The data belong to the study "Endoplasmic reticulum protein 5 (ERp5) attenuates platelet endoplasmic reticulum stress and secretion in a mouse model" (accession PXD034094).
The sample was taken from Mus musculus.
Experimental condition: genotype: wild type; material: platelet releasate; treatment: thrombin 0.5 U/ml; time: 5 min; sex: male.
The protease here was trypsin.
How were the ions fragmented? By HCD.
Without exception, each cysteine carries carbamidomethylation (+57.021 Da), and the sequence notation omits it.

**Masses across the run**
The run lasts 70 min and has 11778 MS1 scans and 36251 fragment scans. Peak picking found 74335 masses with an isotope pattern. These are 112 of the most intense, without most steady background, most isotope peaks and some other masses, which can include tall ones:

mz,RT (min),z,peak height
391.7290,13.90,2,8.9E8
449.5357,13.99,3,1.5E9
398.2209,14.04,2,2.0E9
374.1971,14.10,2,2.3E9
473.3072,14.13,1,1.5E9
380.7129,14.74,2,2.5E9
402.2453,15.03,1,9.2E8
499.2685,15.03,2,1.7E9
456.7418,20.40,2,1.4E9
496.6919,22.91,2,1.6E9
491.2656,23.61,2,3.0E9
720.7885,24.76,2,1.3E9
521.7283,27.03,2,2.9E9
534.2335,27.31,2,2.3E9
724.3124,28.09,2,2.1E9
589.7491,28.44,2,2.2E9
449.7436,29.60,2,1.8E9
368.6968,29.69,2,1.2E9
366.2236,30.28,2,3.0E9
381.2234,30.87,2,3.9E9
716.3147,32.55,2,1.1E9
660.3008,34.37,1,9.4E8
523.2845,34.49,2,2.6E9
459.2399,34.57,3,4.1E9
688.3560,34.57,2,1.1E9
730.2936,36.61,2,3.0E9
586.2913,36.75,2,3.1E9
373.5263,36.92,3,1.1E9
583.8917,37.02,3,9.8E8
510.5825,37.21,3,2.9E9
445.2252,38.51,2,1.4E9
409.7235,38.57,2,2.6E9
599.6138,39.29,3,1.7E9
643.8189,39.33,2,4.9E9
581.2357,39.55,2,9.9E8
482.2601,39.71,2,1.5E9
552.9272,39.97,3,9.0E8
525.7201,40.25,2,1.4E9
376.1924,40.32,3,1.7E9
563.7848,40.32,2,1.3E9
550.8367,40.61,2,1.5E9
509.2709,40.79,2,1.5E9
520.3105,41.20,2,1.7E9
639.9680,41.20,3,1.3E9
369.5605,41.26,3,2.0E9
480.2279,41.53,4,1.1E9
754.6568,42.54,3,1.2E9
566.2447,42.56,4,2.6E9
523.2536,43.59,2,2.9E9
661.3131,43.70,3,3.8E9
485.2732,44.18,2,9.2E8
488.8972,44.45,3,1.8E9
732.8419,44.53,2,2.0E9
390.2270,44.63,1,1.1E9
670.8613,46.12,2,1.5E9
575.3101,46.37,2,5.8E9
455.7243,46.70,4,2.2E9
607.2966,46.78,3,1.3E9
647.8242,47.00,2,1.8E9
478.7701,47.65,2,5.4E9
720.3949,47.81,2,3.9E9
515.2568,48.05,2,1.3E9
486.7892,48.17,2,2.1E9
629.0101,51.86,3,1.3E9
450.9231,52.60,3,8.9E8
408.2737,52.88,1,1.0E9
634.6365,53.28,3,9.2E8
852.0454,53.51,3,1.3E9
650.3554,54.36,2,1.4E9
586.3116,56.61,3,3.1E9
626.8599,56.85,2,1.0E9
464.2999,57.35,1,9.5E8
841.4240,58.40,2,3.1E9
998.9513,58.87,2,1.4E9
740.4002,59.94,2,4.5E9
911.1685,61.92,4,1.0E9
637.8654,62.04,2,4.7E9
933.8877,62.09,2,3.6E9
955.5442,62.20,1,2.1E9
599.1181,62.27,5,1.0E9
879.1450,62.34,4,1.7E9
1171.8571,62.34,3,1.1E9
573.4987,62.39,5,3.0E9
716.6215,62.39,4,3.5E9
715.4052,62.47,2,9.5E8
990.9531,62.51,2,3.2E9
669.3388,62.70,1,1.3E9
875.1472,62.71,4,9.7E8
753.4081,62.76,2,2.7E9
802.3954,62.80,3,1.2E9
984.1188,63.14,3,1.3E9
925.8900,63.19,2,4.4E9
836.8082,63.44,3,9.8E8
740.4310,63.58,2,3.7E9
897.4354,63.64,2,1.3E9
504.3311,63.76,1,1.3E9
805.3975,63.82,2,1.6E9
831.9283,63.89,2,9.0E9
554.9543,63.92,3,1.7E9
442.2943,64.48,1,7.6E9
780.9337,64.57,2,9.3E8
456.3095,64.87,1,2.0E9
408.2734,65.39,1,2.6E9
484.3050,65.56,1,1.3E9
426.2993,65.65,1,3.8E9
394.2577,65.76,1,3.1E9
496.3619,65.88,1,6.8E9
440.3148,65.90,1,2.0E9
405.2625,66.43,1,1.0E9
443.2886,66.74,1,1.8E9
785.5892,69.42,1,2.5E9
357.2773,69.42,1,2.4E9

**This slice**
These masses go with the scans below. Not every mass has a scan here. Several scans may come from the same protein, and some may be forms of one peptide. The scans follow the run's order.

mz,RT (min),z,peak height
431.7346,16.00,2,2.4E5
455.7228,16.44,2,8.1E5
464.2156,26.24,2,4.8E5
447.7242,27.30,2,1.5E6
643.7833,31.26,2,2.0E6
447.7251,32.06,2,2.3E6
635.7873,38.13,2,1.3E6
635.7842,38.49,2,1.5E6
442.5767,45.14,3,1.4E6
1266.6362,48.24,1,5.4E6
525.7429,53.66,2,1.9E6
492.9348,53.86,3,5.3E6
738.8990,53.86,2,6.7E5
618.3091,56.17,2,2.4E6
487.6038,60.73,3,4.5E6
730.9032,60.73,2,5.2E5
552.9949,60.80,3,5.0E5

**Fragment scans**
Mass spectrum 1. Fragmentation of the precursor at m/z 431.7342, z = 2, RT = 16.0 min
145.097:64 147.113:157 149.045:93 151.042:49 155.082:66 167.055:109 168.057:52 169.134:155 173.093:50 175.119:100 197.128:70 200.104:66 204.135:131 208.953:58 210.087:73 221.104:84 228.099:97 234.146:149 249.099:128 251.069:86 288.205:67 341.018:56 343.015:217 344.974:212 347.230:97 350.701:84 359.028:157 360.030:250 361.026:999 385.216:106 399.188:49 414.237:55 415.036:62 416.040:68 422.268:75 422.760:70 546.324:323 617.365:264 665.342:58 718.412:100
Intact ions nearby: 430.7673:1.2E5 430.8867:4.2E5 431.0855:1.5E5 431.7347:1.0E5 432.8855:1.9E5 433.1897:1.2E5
Possible sequences:
1. GSTAAQLSK (prob. 0.95)
Protein: Leukocyte elastase inhibitor A (Serpinb1a, Q9D154) (or a close relative)
Fragment annotation:
145.097 64 ?
147.113 157 y1
149.045 93 ?
151.042 49 ?
155.082 66 ?
167.055 109 ?
168.057 52 ?
169.134 155 ?
173.093 50 ?
175.119 100 ?
197.128 70 ?
200.104 66 ?
204.135 131 ?
208.953 58 ?
210.087 73 ?
221.104 84 ?
228.099 97 b3-H2O
234.146 149 y2
249.099 128 ?
251.069 86 ?
288.205 67 ?
341.018 56 ?
343.015 217 ?
344.974 212 ?
347.230 97 y3
350.701 84 y7-H2O++
359.028 157 ?
360.030 250 ?
361.026 999 ?
385.216 106 ?
399.188 49 ?
414.237 55 ?
415.036 62 ?
416.040 68 ?
422.268 75 ?
422.760 70 ?
546.324 323 y5
617.365 264 y6
665.342 58 ?
718.412 100 y7

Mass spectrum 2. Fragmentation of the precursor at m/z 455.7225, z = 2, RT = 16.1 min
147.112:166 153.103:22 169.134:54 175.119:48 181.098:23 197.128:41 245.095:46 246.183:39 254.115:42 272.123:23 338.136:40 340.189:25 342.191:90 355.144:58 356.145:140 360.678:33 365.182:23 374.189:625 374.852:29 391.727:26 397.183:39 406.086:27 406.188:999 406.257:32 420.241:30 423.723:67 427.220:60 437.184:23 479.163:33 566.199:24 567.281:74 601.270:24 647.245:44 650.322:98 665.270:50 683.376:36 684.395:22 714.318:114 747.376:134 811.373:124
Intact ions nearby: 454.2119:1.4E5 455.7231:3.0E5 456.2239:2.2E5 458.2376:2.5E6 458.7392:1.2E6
Possible sequences:
1. VPM[+15.9949]M[+15.9949]SSVK (prob. 0.99)
Protein: Plasma protease C1 inhibitor (Serping1, P97290)
Fragment annotation:
147.112 166 y1
153.103 22 ?
169.134 54 a2
175.119 48 ?
181.098 23 ?
197.128 41 b2
245.095 46 internal-PM[+15.9949]
246.183 39 y2
254.115 42 ?
272.123 23 ?
338.136 40 ?
340.189 25 ?
342.191 90 ?
355.144 58 ?
356.145 140 ?
360.678 33 ?
365.182 23 ?
374.189 625 y7-CH4SO++
374.852 29 ?
391.727 26 ?
397.183 39 y7-H2O++
406.086 27 ?
406.188 999 y7++
406.257 32 ?
420.241 30 y4
423.723 67 prec-CH4SO++
427.220 60 ?
437.184 23 ?
479.163 33 internal-PM[+15.9949]M[+15.9949]S
566.199 24 internal-PM[+15.9949]M[+15.9949]SS
567.281 74 y5
601.270 24 ?
647.245 44 b6-H2O
650.322 98 y6-CH4SO
665.270 50 b6
683.376 36 ?
684.395 22 ?
714.318 114 y6
747.376 134 y7-CH4SO
811.373 124 y7

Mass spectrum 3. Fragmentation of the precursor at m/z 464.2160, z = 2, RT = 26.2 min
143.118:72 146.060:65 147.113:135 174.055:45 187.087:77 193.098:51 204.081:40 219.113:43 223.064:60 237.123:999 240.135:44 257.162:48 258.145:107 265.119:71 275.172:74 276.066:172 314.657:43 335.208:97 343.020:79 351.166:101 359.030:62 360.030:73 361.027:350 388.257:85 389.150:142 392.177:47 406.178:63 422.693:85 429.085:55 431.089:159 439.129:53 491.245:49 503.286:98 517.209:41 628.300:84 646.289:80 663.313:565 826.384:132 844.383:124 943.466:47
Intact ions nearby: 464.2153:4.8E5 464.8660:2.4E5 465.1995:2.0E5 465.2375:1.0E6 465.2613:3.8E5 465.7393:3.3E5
Possible sequences:
1. TYCDLQK (prob. 0.99)
Protein: Albumin superfamily member 1 (Albfm1, F8VQ07)
Fragment annotation:
143.118 72 ?
146.060 65 ?
147.113 135 y1
174.055 45 ?
187.087 77 ?
193.098 51 ?
204.081 40 ?
219.113 43 ?
223.064 60 ?
237.123 999 a2
240.135 44 ?
257.162 48 y2-H2O
258.145 107 y2-NH3
265.119 71 b2
275.172 74 y2
276.066 172 internal-CD
314.657 43 ?
335.208 97 ?
343.020 79 ?
351.166 101 ?
359.030 62 ?
360.030 73 ?
361.027 350 ?
388.257 85 y3
389.150 142 internal-CDL
392.177 47 ?
406.178 63 ?
422.693 85 ?
429.085 55 ?
431.089 159 ?
439.129 53 internal-YCD
491.245 49 ?
503.286 98 y4
517.209 41 internal-CDLQ
628.300 84 ?
646.289 80 y5-NH3
663.313 565 y5
826.384 132 y6
844.383 124 ?
943.466 47 ?

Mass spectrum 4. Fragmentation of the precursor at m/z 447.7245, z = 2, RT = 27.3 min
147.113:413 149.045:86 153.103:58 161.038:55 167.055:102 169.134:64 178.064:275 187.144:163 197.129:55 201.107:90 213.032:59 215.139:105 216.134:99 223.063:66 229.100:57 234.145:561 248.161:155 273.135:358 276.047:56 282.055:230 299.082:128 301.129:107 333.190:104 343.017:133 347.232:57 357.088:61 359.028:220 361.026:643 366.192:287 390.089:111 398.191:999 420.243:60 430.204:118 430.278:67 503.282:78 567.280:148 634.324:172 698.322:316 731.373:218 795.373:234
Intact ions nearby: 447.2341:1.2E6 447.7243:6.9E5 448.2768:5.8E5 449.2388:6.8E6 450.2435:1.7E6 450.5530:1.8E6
Relative to scan 2, this peptide measures about 16.00 Da lighter. The peaks in common include that scan's b2, y1, y4 and y5. Moved by the same mass, divided by the ion's charge: scan 2's y6 to 698.322, y7 to 795.373, y7++ to 398.191.
Possible sequences:
1. VPMM[+15.9949]SSVK (prob. 0.95)
Protein: Plasma protease C1 inhibitor (Serping1, P97290)
Fragment annotation:
147.113 413 y1
149.045 86 ?
153.103 58 ?
161.038 55 ?
167.055 102 ?
169.134 64 a2
178.064 275 ?
187.144 163 ?
197.129 55 b2
201.107 90 ?
213.032 59 ?
215.139 105 ?
216.134 99 ?
223.063 66 ?
229.100 57 ?
234.145 561 ?
248.161 155 ?
273.135 358 ?
276.047 56 ?
282.055 230 ?
299.082 128 ?
301.129 107 ?
333.190 104 ?
343.017 133 ?
347.232 57 ?
357.088 61 ?
359.028 220 ?
361.026 643 ?
366.192 287 y7-CH4SO++
390.089 111 ?
398.191 999 y7++
420.243 60 y4
430.204 118 ?
430.278 67 ?
503.282 78 y5-CH4SO
567.280 148 y5
634.324 172 y6-CH4SO
698.322 316 y6
731.373 218 y7-CH4SO
795.373 234 y7

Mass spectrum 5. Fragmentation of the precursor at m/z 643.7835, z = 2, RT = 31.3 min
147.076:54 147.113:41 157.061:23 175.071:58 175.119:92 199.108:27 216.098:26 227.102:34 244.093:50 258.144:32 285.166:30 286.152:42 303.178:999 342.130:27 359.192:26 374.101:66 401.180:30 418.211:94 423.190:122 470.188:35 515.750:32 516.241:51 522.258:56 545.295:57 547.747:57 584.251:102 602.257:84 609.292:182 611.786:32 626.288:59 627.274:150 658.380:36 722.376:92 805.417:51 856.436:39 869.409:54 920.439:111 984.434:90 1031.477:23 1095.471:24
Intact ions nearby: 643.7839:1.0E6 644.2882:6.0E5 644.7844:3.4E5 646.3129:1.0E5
Possible sequences:
1. SSQDM[+15.9949]LSVM[+15.9949]EK (prob. 0.99)
Protein: Plasma protease C1 inhibitor (Serping1, P97290)
Fragment annotation:
147.076 54 a2
147.113 41 y1
157.061 23 b2-H2O
175.071 58 b2
175.119 92 ?
199.108 27 ?
216.098 26 ?
227.102 34 ?
244.093 50 ?
258.144 32 y2-H2O
285.166 30 ?
286.152 42 ?
303.178 999 ?
342.130 27 ?
359.192 26 y3-CH4SO
374.101 66 ?
401.180 30 ?
418.211 94 ?
423.190 122 y3
470.188 35 ?
515.750 32 ?
516.241 51 ?
522.258 56 y4
545.295 57 y5-CH4SO
547.747 57 y9-H2O++
584.251 102 ?
602.257 84 ?
609.292 182 y5
611.786 32 prec-CH4SO++
626.288 59 ?
627.274 150 ?
658.380 36 y6-CH4SO
722.376 92 y6
805.417 51 y7-CH4SO
856.436 39 ?
869.409 54 y7
920.439 111 y8-CH4SO
984.434 90 y8
1031.477 23 ?
1095.471 24 y9-NH3

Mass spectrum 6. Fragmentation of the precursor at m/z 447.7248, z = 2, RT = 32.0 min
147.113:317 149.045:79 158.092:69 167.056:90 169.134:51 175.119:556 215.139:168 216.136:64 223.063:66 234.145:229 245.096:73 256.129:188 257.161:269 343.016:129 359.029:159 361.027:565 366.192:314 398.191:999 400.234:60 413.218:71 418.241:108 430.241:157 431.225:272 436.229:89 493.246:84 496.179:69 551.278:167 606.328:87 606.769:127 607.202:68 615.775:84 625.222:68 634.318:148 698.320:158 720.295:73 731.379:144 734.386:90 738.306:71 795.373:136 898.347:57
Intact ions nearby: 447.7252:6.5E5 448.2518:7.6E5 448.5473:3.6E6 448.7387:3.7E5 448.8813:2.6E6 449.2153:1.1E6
Same precursor as scan 4, but 5 min later. A modification may sit on another residue here, which would move the fragments between the two sites. The peaks in common include that scan's y1, y6, y7 and y7++.
Possible sequences:
1. VPM[+15.9949]MSSVK (prob. 0.90)
2. VPMM[+15.9949]SSVK (prob. 0.10)
Too few site-determining ions to place the modification firmly.
Protein: Plasma protease C1 inhibitor (Serping1, P97290)
Fragment annotation (first sequence):
147.113 317 y1
149.045 79 ?
158.092 69 ?
167.056 90 ?
169.134 51 a2
175.119 556 ?
215.139 168 ?
216.136 64 ?
223.063 66 ?
234.145 229 ?
245.096 73 ?
256.129 188 ?
257.161 269 ?
343.016 129 ?
359.029 159 ?
361.027 565 ?
366.192 314 y7-CH4SO++
398.191 999 y7++
400.234 60 ?
413.218 71 ?
418.241 108 ?
430.241 157 ?
431.225 272 ?
436.229 89 ?
493.246 84 ?
496.179 69 ?
551.278 167 ?
606.328 87 ?
606.769 127 ?
607.202 68 ?
615.775 84 ?
625.222 68 ?
634.318 148 y6-CH4SO
698.320 158 y6
720.295 73 ?
731.379 144 y7-CH4SO
734.386 90 ?
738.306 71 ?
795.373 136 y7
898.347 57 ?

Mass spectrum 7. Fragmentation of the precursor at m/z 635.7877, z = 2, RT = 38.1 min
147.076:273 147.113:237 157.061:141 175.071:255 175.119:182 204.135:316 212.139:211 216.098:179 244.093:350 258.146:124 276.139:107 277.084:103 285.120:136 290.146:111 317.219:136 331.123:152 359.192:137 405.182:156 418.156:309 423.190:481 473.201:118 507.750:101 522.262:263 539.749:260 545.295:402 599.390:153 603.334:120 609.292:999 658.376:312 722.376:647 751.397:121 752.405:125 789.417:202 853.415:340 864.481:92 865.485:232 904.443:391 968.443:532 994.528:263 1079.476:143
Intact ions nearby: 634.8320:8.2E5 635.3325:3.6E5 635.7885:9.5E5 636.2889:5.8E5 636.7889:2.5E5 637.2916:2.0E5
Relative to scan 5, this peptide measures about 15.99 Da lighter. Recurring here: scan 5's b2, y1, y3, y4, y5 and y6. Moved by the same mass: scan 5's y7 to 853.415, y8 to 968.443.
Possible sequences:
1. SSQDMLSVM[+15.9949]EK (prob. 0.99)
Protein: Plasma protease C1 inhibitor (Serping1, P97290)
Fragment annotation:
147.076 273 a2
147.113 237 y1
157.061 141 b2-H2O
175.071 255 b2
175.119 182 ?
204.135 316 ?
212.139 211 ?
216.098 179 internal-SQ
244.093 350 internal-QD
258.146 124 y2-H2O
276.139 107 ?
277.084 103 internal-M[+15.9949]E
285.120 136 b3-H2O
290.146 111 ?
317.219 136 ?
331.123 152 internal-SQD
359.192 137 y3-CH4SO
405.182 156 y3-H2O
418.156 309 b4
423.190 481 y3
473.201 118 ?
507.750 101 ?
522.262 263 y4
539.749 260 y9-H2O++
545.295 402 y5-CH4SO
599.390 153 ?
603.334 120 ?
609.292 999 y5
658.376 312 y6-CH4SO
722.376 647 y6
751.397 121 ?
752.405 125 ?
789.417 202 y7-CH4SO
853.415 340 y7
864.481 92 ?
865.485 232 ?
904.443 391 y8-CH4SO
968.443 532 y8
994.528 263 ?
1079.476 143 y9-NH3

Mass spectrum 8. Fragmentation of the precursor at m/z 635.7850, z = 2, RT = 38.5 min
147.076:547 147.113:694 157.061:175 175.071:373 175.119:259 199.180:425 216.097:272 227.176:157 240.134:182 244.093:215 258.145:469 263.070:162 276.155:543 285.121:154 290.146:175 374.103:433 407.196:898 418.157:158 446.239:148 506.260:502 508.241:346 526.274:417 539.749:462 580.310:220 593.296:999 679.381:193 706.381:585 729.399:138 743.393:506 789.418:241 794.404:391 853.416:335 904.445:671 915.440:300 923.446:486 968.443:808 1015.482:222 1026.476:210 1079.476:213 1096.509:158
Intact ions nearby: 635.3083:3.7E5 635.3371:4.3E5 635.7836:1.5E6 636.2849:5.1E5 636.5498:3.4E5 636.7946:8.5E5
Same precursor as scan 7 and at about the same time. A modification may sit on another residue here, which would move the fragments between the two sites. Recurring here: that scan's b2, b4, y1, y7 and y8.
Possible sequences:
1. SSQDM[+15.9949]LSVMEK (prob. 0.99)
Protein: Plasma protease C1 inhibitor (Serping1, P97290)
Fragment annotation:
147.076 547 a2
147.113 694 y1
157.061 175 b2-H2O
175.071 373 b2
175.119 259 ?
199.180 425 ?
216.097 272 internal-SQ
227.176 157 ?
240.134 182 ?
244.093 215 internal-QD
258.145 469 y2-H2O
263.070 162 internal-DM[+15.9949]
276.155 543 y2
285.121 154 b3-H2O
290.146 175 ?
374.103 433 ?
407.196 898 y3
418.157 158 b4
446.239 148 ?
506.260 502 y4
508.241 346 ?
526.274 417 ?
539.749 462 y9-H2O++
580.310 220 ?
593.296 999 y5
679.381 193 ?
706.381 585 y6
729.399 138 ?
743.393 506 ?
789.418 241 y7-CH4SO
794.404 391 ?
853.416 335 y7
904.445 671 y8-CH4SO
915.440 300 ?
923.446 486 ?
968.443 808 y8
1015.482 222 ?
1026.476 210 ?
1079.476 213 y9-NH3
1096.509 158 y9

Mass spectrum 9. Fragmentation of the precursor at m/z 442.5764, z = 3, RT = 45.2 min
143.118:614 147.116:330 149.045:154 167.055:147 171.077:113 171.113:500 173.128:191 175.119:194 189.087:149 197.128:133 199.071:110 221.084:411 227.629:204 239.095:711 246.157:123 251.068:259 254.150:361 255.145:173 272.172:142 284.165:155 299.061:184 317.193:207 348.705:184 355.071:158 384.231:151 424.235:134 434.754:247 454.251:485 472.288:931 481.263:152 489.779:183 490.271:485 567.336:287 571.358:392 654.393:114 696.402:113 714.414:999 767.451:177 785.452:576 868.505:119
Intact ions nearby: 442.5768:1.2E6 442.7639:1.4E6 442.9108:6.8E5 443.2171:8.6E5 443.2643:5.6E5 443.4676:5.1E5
Possible sequences:
1. ESLQTSLLHAAR (prob. 0.99)
Protein: Albumin superfamily member 1 (Albfm1, F8VQ07)
Fragment annotation:
143.118 614 ?
147.116 330 ?
149.045 154 ?
167.055 147 ?
171.077 113 ?
171.113 500 ?
173.128 191 ?
175.119 194 y1
189.087 149 a2
197.128 133 ?
199.071 110 b2-H2O
221.084 411 ?
227.629 204 y4++
239.095 711 ?
246.157 123 y2
251.068 259 ?
254.150 361 ?
255.145 173 ?
272.172 142 ?
284.165 155 ?
299.061 184 ?
317.193 207 y3
348.705 184 ?
355.071 158 ?
384.231 151 y7++
424.235 134 ?
434.754 247 y8++
454.251 485 y4
472.288 931 ?
481.263 152 ?
489.779 183 y9-H2O++
490.271 485 y9-NH3++
567.336 287 y5
571.358 392 ?
654.393 114 ?
696.402 113 ?
714.414 999 ?
767.451 177 y7
785.452 576 ?
868.505 119 y8

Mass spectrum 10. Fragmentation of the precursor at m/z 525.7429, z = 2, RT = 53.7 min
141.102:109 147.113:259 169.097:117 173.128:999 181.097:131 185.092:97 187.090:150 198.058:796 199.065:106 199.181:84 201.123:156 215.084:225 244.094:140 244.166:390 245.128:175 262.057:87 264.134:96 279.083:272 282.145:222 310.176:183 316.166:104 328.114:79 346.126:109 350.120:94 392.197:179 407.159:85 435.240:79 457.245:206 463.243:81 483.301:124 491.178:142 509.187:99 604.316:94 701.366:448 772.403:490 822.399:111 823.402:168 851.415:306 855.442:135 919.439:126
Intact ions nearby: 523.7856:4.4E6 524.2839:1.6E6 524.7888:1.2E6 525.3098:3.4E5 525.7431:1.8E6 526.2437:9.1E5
Possible sequences:
1. MM[+15.9949]APFFYK (prob. 0.95)
Protein: Plasma protease C1 inhibitor (Serping1, P97290)
Fragment annotation:
141.102 109 ?
147.113 259 y1
169.097 117 ?
173.128 999 ?
181.097 131 ?
185.092 97 ?
187.090 150 ?
198.058 796 ?
199.065 106 ?
199.181 84 ?
201.123 156 ?
215.084 225 b2-CH4SO
244.094 140 ?
244.166 390 ?
245.128 175 ?
262.057 87 ?
264.134 96 ?
279.083 272 b2
282.145 222 ?
310.176 183 y2
316.166 104 internal-APF
328.114 79 ?
346.126 109 ?
350.120 94 b3
392.197 179 internal-PFF
407.159 85 ?
435.240 79 ?
457.245 206 y3
463.243 81 ?
483.301 124 ?
491.178 142 ?
509.187 99 ?
604.316 94 y4
701.366 448 y5
772.403 490 y6
822.399 111 ?
823.402 168 ?
851.415 306 ?
855.442 135 y7-CH4SO
919.439 126 y7

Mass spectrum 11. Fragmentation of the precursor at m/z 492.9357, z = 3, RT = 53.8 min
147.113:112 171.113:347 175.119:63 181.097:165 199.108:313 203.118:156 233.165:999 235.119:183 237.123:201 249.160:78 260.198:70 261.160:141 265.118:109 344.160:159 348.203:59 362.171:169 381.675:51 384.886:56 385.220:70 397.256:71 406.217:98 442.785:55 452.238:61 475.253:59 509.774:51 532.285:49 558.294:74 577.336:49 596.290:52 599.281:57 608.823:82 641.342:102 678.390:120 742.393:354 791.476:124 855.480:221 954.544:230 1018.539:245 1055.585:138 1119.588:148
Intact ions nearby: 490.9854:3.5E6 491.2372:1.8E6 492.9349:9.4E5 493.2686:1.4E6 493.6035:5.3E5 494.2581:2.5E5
Possible sequences:
1. FLPTYLTM[+15.9949]PHIK (prob. 0.99)
Protein: Plasma protease C1 inhibitor (Serping1, P97290)
Fragment annotation:
147.113 112 y1
171.113 347 internal-PT-CO
175.119 63 ?
181.097 165 internal-PT-H2O
199.108 313 internal-PT
203.118 156 ?
233.165 999 a2
235.119 183 internal-PH
237.123 201 internal-TY-CO
249.160 78 ?
260.198 70 y2
261.160 141 b2
265.118 109 internal-TY
344.160 159 internal-PTY-H2O
348.203 59 internal-PHI
362.171 169 internal-PTY
381.675 51 ?
384.886 56 ?
385.220 70 ?
397.256 71 y3
406.217 98 y10+++
442.785 55 ?
452.238 61 ?
475.253 59 internal-LPTY
509.774 51 y8++
532.285 49 ?
558.294 74 ?
577.336 49 ?
596.290 52 ?
599.281 57 ?
608.823 82 y10++
641.342 102 y5
678.390 120 y6-CH4SO
742.393 354 y6
791.476 124 y7-CH4SO
855.480 221 y7
954.544 230 y8-CH4SO
1018.539 245 y8
1055.585 138 y9-CH4SO
1119.588 148 y9

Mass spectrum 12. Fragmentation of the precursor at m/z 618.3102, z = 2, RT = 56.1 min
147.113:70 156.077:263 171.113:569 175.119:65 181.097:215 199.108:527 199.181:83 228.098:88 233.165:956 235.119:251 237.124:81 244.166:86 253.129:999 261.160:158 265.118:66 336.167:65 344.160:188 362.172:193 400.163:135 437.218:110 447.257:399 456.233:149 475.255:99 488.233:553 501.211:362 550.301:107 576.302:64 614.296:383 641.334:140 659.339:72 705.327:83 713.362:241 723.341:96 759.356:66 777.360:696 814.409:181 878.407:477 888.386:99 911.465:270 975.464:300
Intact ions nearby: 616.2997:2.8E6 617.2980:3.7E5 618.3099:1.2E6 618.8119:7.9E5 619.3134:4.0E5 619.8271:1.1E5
Compared with scan 11, this peptide measures about 241.18 Da lighter. Shared peaks include that scan's b2. Moved by the same mass: that scan's y3 to 156.077 (y1 here), y5 to 400.163 (y3 here), y6 to 501.211 (y4 here), y7 to 614.296 (y5 here), y8 to 777.360 (y6 here).
Possible sequences:
1. FLPTYLTM[+15.9949]PH (prob. 0.99)
Protein: Plasma protease C1 inhibitor (Serping1, P97290)
Fragment annotation:
147.113 70 ?
156.077 263 y1
171.113 569 internal-PT-CO
175.119 65 ?
181.097 215 internal-PT-H2O
199.108 527 internal-PT
199.181 83 ?
228.098 88 ?
233.165 956 a2
235.119 251 y2-H2O
237.124 81 internal-TY-CO
244.166 86 ?
253.129 999 y2
261.160 158 b2
265.118 66 internal-TY
336.167 65 y3-CH4SO
344.160 188 internal-PTY-H2O
362.172 193 internal-PTY
400.163 135 y3
437.218 110 y4-CH4SO
447.257 399 ?
456.233 149 y8-CH4SO++
475.255 99 internal-LPTY
488.233 553 y8++
501.211 362 y4
550.301 107 y5-CH4SO
576.302 64 internal-PTYLT
614.296 383 y5
641.334 140 ?
659.339 72 ?
705.327 83 ?
713.362 241 y6-CH4SO
723.341 96 internal-PTYLTM[+15.9949]
759.356 66 y6-H2O
777.360 696 y6
814.409 181 y7-CH4SO
878.407 477 y7
888.386 99 ?
911.465 270 y8-CH4SO
975.464 300 y8

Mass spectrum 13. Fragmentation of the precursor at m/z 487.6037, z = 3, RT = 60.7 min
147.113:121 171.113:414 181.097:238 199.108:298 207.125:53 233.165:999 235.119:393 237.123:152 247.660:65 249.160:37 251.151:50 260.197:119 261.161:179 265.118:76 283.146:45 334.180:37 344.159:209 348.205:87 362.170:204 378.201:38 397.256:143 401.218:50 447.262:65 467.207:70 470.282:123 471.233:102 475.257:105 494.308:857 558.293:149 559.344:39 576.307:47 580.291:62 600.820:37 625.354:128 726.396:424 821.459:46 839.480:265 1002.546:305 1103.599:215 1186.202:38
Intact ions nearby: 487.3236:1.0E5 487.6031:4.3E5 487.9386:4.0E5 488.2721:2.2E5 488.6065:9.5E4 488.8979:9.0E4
Compared with scan 11, the neutral mass is about 16.00 Da lighter. The peaks in common include that scan's b2, y1, y2 and y3. Moved by the same mass: scan 11's y5 to 625.354, y6 to 726.396, y7 to 839.480, y8 to 1002.546, y9 to 1103.599.
Possible sequences:
1. FLPTYLTMPHIK (prob. 0.99)
Protein: Plasma protease C1 inhibitor (Serping1, P97290)
Fragment annotation:
147.113 121 y1
171.113 414 internal-PT-CO
181.097 238 internal-PT-H2O
199.108 298 internal-PT
207.125 53 internal-PH-CO
233.165 999 a2
235.119 393 internal-PH
237.123 152 internal-TY-CO
247.660 65 y4++
249.160 37 ?
251.151 50 internal-HI
260.197 119 y2
261.161 179 b2
265.118 76 internal-TY
283.146 45 ?
334.180 37 ?
344.159 209 internal-PTY-H2O
348.205 87 internal-PHI
362.170 204 internal-PTY
378.201 38 internal-TYL
397.256 143 y3
401.218 50 ?
447.262 65 ?
467.207 70 internal-TMPH
470.282 123 ?
471.233 102 ?
475.257 105 internal-LPTY
494.308 857 y4
558.293 149 ?
559.344 39 ?
576.307 47 internal-PTYLT
580.291 62 ?
600.820 37 y10++
625.354 128 y5
726.396 424 y6
821.459 46 y7-H2O
839.480 265 y7
1002.546 305 y8
1103.599 215 y9
1186.202 38 ?

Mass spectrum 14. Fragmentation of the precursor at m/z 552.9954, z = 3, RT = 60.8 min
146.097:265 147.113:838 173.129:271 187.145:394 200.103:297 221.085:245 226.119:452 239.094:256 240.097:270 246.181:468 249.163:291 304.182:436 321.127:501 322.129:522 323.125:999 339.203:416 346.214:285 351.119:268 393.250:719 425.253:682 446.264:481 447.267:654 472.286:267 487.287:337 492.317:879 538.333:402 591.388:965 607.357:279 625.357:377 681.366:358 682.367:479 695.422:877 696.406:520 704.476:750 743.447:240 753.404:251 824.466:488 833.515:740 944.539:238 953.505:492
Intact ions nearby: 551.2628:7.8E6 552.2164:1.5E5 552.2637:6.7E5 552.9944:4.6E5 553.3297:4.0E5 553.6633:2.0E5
Possible sequences:
1. KAPQLSAQELVVFVK (prob. 0.99)
Protein: Albumin superfamily member 1 (Albfm1, F8VQ07)
Fragment annotation:
146.097 265 ?
147.113 838 y1
173.129 271 ?
187.145 394 ?
200.103 297 internal-AQ
221.085 245 ?
226.119 452 internal-PQ
239.094 256 ?
240.097 270 ?
246.181 468 y2
249.163 291 ?
304.182 436 b6-H2O++
321.127 501 ?
322.129 522 ?
323.125 999 ?
339.203 416 internal-PQL
346.214 285 internal-VVF
351.119 268 ?
393.250 719 y3
425.253 682 b4
446.264 481 ?
447.267 654 ?
472.286 267 y8-H2O++
487.287 337 ?
492.317 879 y4
538.333 402 b5
591.388 965 y5
607.357 279 b6-H2O
625.357 377 ?
681.366 358 ?
682.367 479 ?
695.422 877 ?
696.406 520 b7
704.476 750 y6
743.447 240 ?
753.404 251 ?
824.466 488 b8
833.515 740 y7
944.539 238 y8-NH3
953.505 492 b9

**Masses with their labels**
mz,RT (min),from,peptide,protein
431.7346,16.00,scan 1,GSTAAQLSK,Serpinb1a (or a close relative)
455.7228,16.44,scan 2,VPM[+15.9949]M[+15.9949]SSVK,Serping1
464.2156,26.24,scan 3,TYCDLQK,Albfm1
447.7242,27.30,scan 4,VPMM[+15.9949]SSVK,Serping1
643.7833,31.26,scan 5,SSQDM[+15.9949]LSVM[+15.9949]EK,Serping1
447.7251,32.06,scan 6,VPM[+15.9949]MSSVK (site uncertain),Serping1
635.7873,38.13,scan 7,SSQDMLSVM[+15.9949]EK,Serping1
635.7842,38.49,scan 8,SSQDM[+15.9949]LSVMEK,Serping1
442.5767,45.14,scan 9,ESLQTSLLHAAR,Albfm1
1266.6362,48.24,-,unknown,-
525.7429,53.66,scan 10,MM[+15.9949]APFFYK,Serping1
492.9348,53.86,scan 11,FLPTYLTM[+15.9949]PHIK,Serping1
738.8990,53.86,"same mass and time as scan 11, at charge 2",FLPTYLTM[+15.9949]PHIK,Serping1
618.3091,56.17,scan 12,FLPTYLTM[+15.9949]PH,Serping1
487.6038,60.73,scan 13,FLPTYLTMPHIK,Serping1
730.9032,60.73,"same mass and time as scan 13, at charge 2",FLPTYLTMPHIK,Serping1
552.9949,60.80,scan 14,KAPQLSAQELVVFVK,Albfm1

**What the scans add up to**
- Scans 2, 4, 5, 6, 7, 8, 10, 11, 12 and 13: 5 peptides of Plasma protease C1 inhibitor (Serping1, P97290). These scans cover residues 313-320, 326-333, 395-406 and 409-419 of its 504 residues.
- Scans 3, 9 and 14: 3 peptides of Albumin superfamily member 1 (Albfm1, F8VQ07). These scans cover residues 19-30, 416-422 and 440-454 of its 620 residues.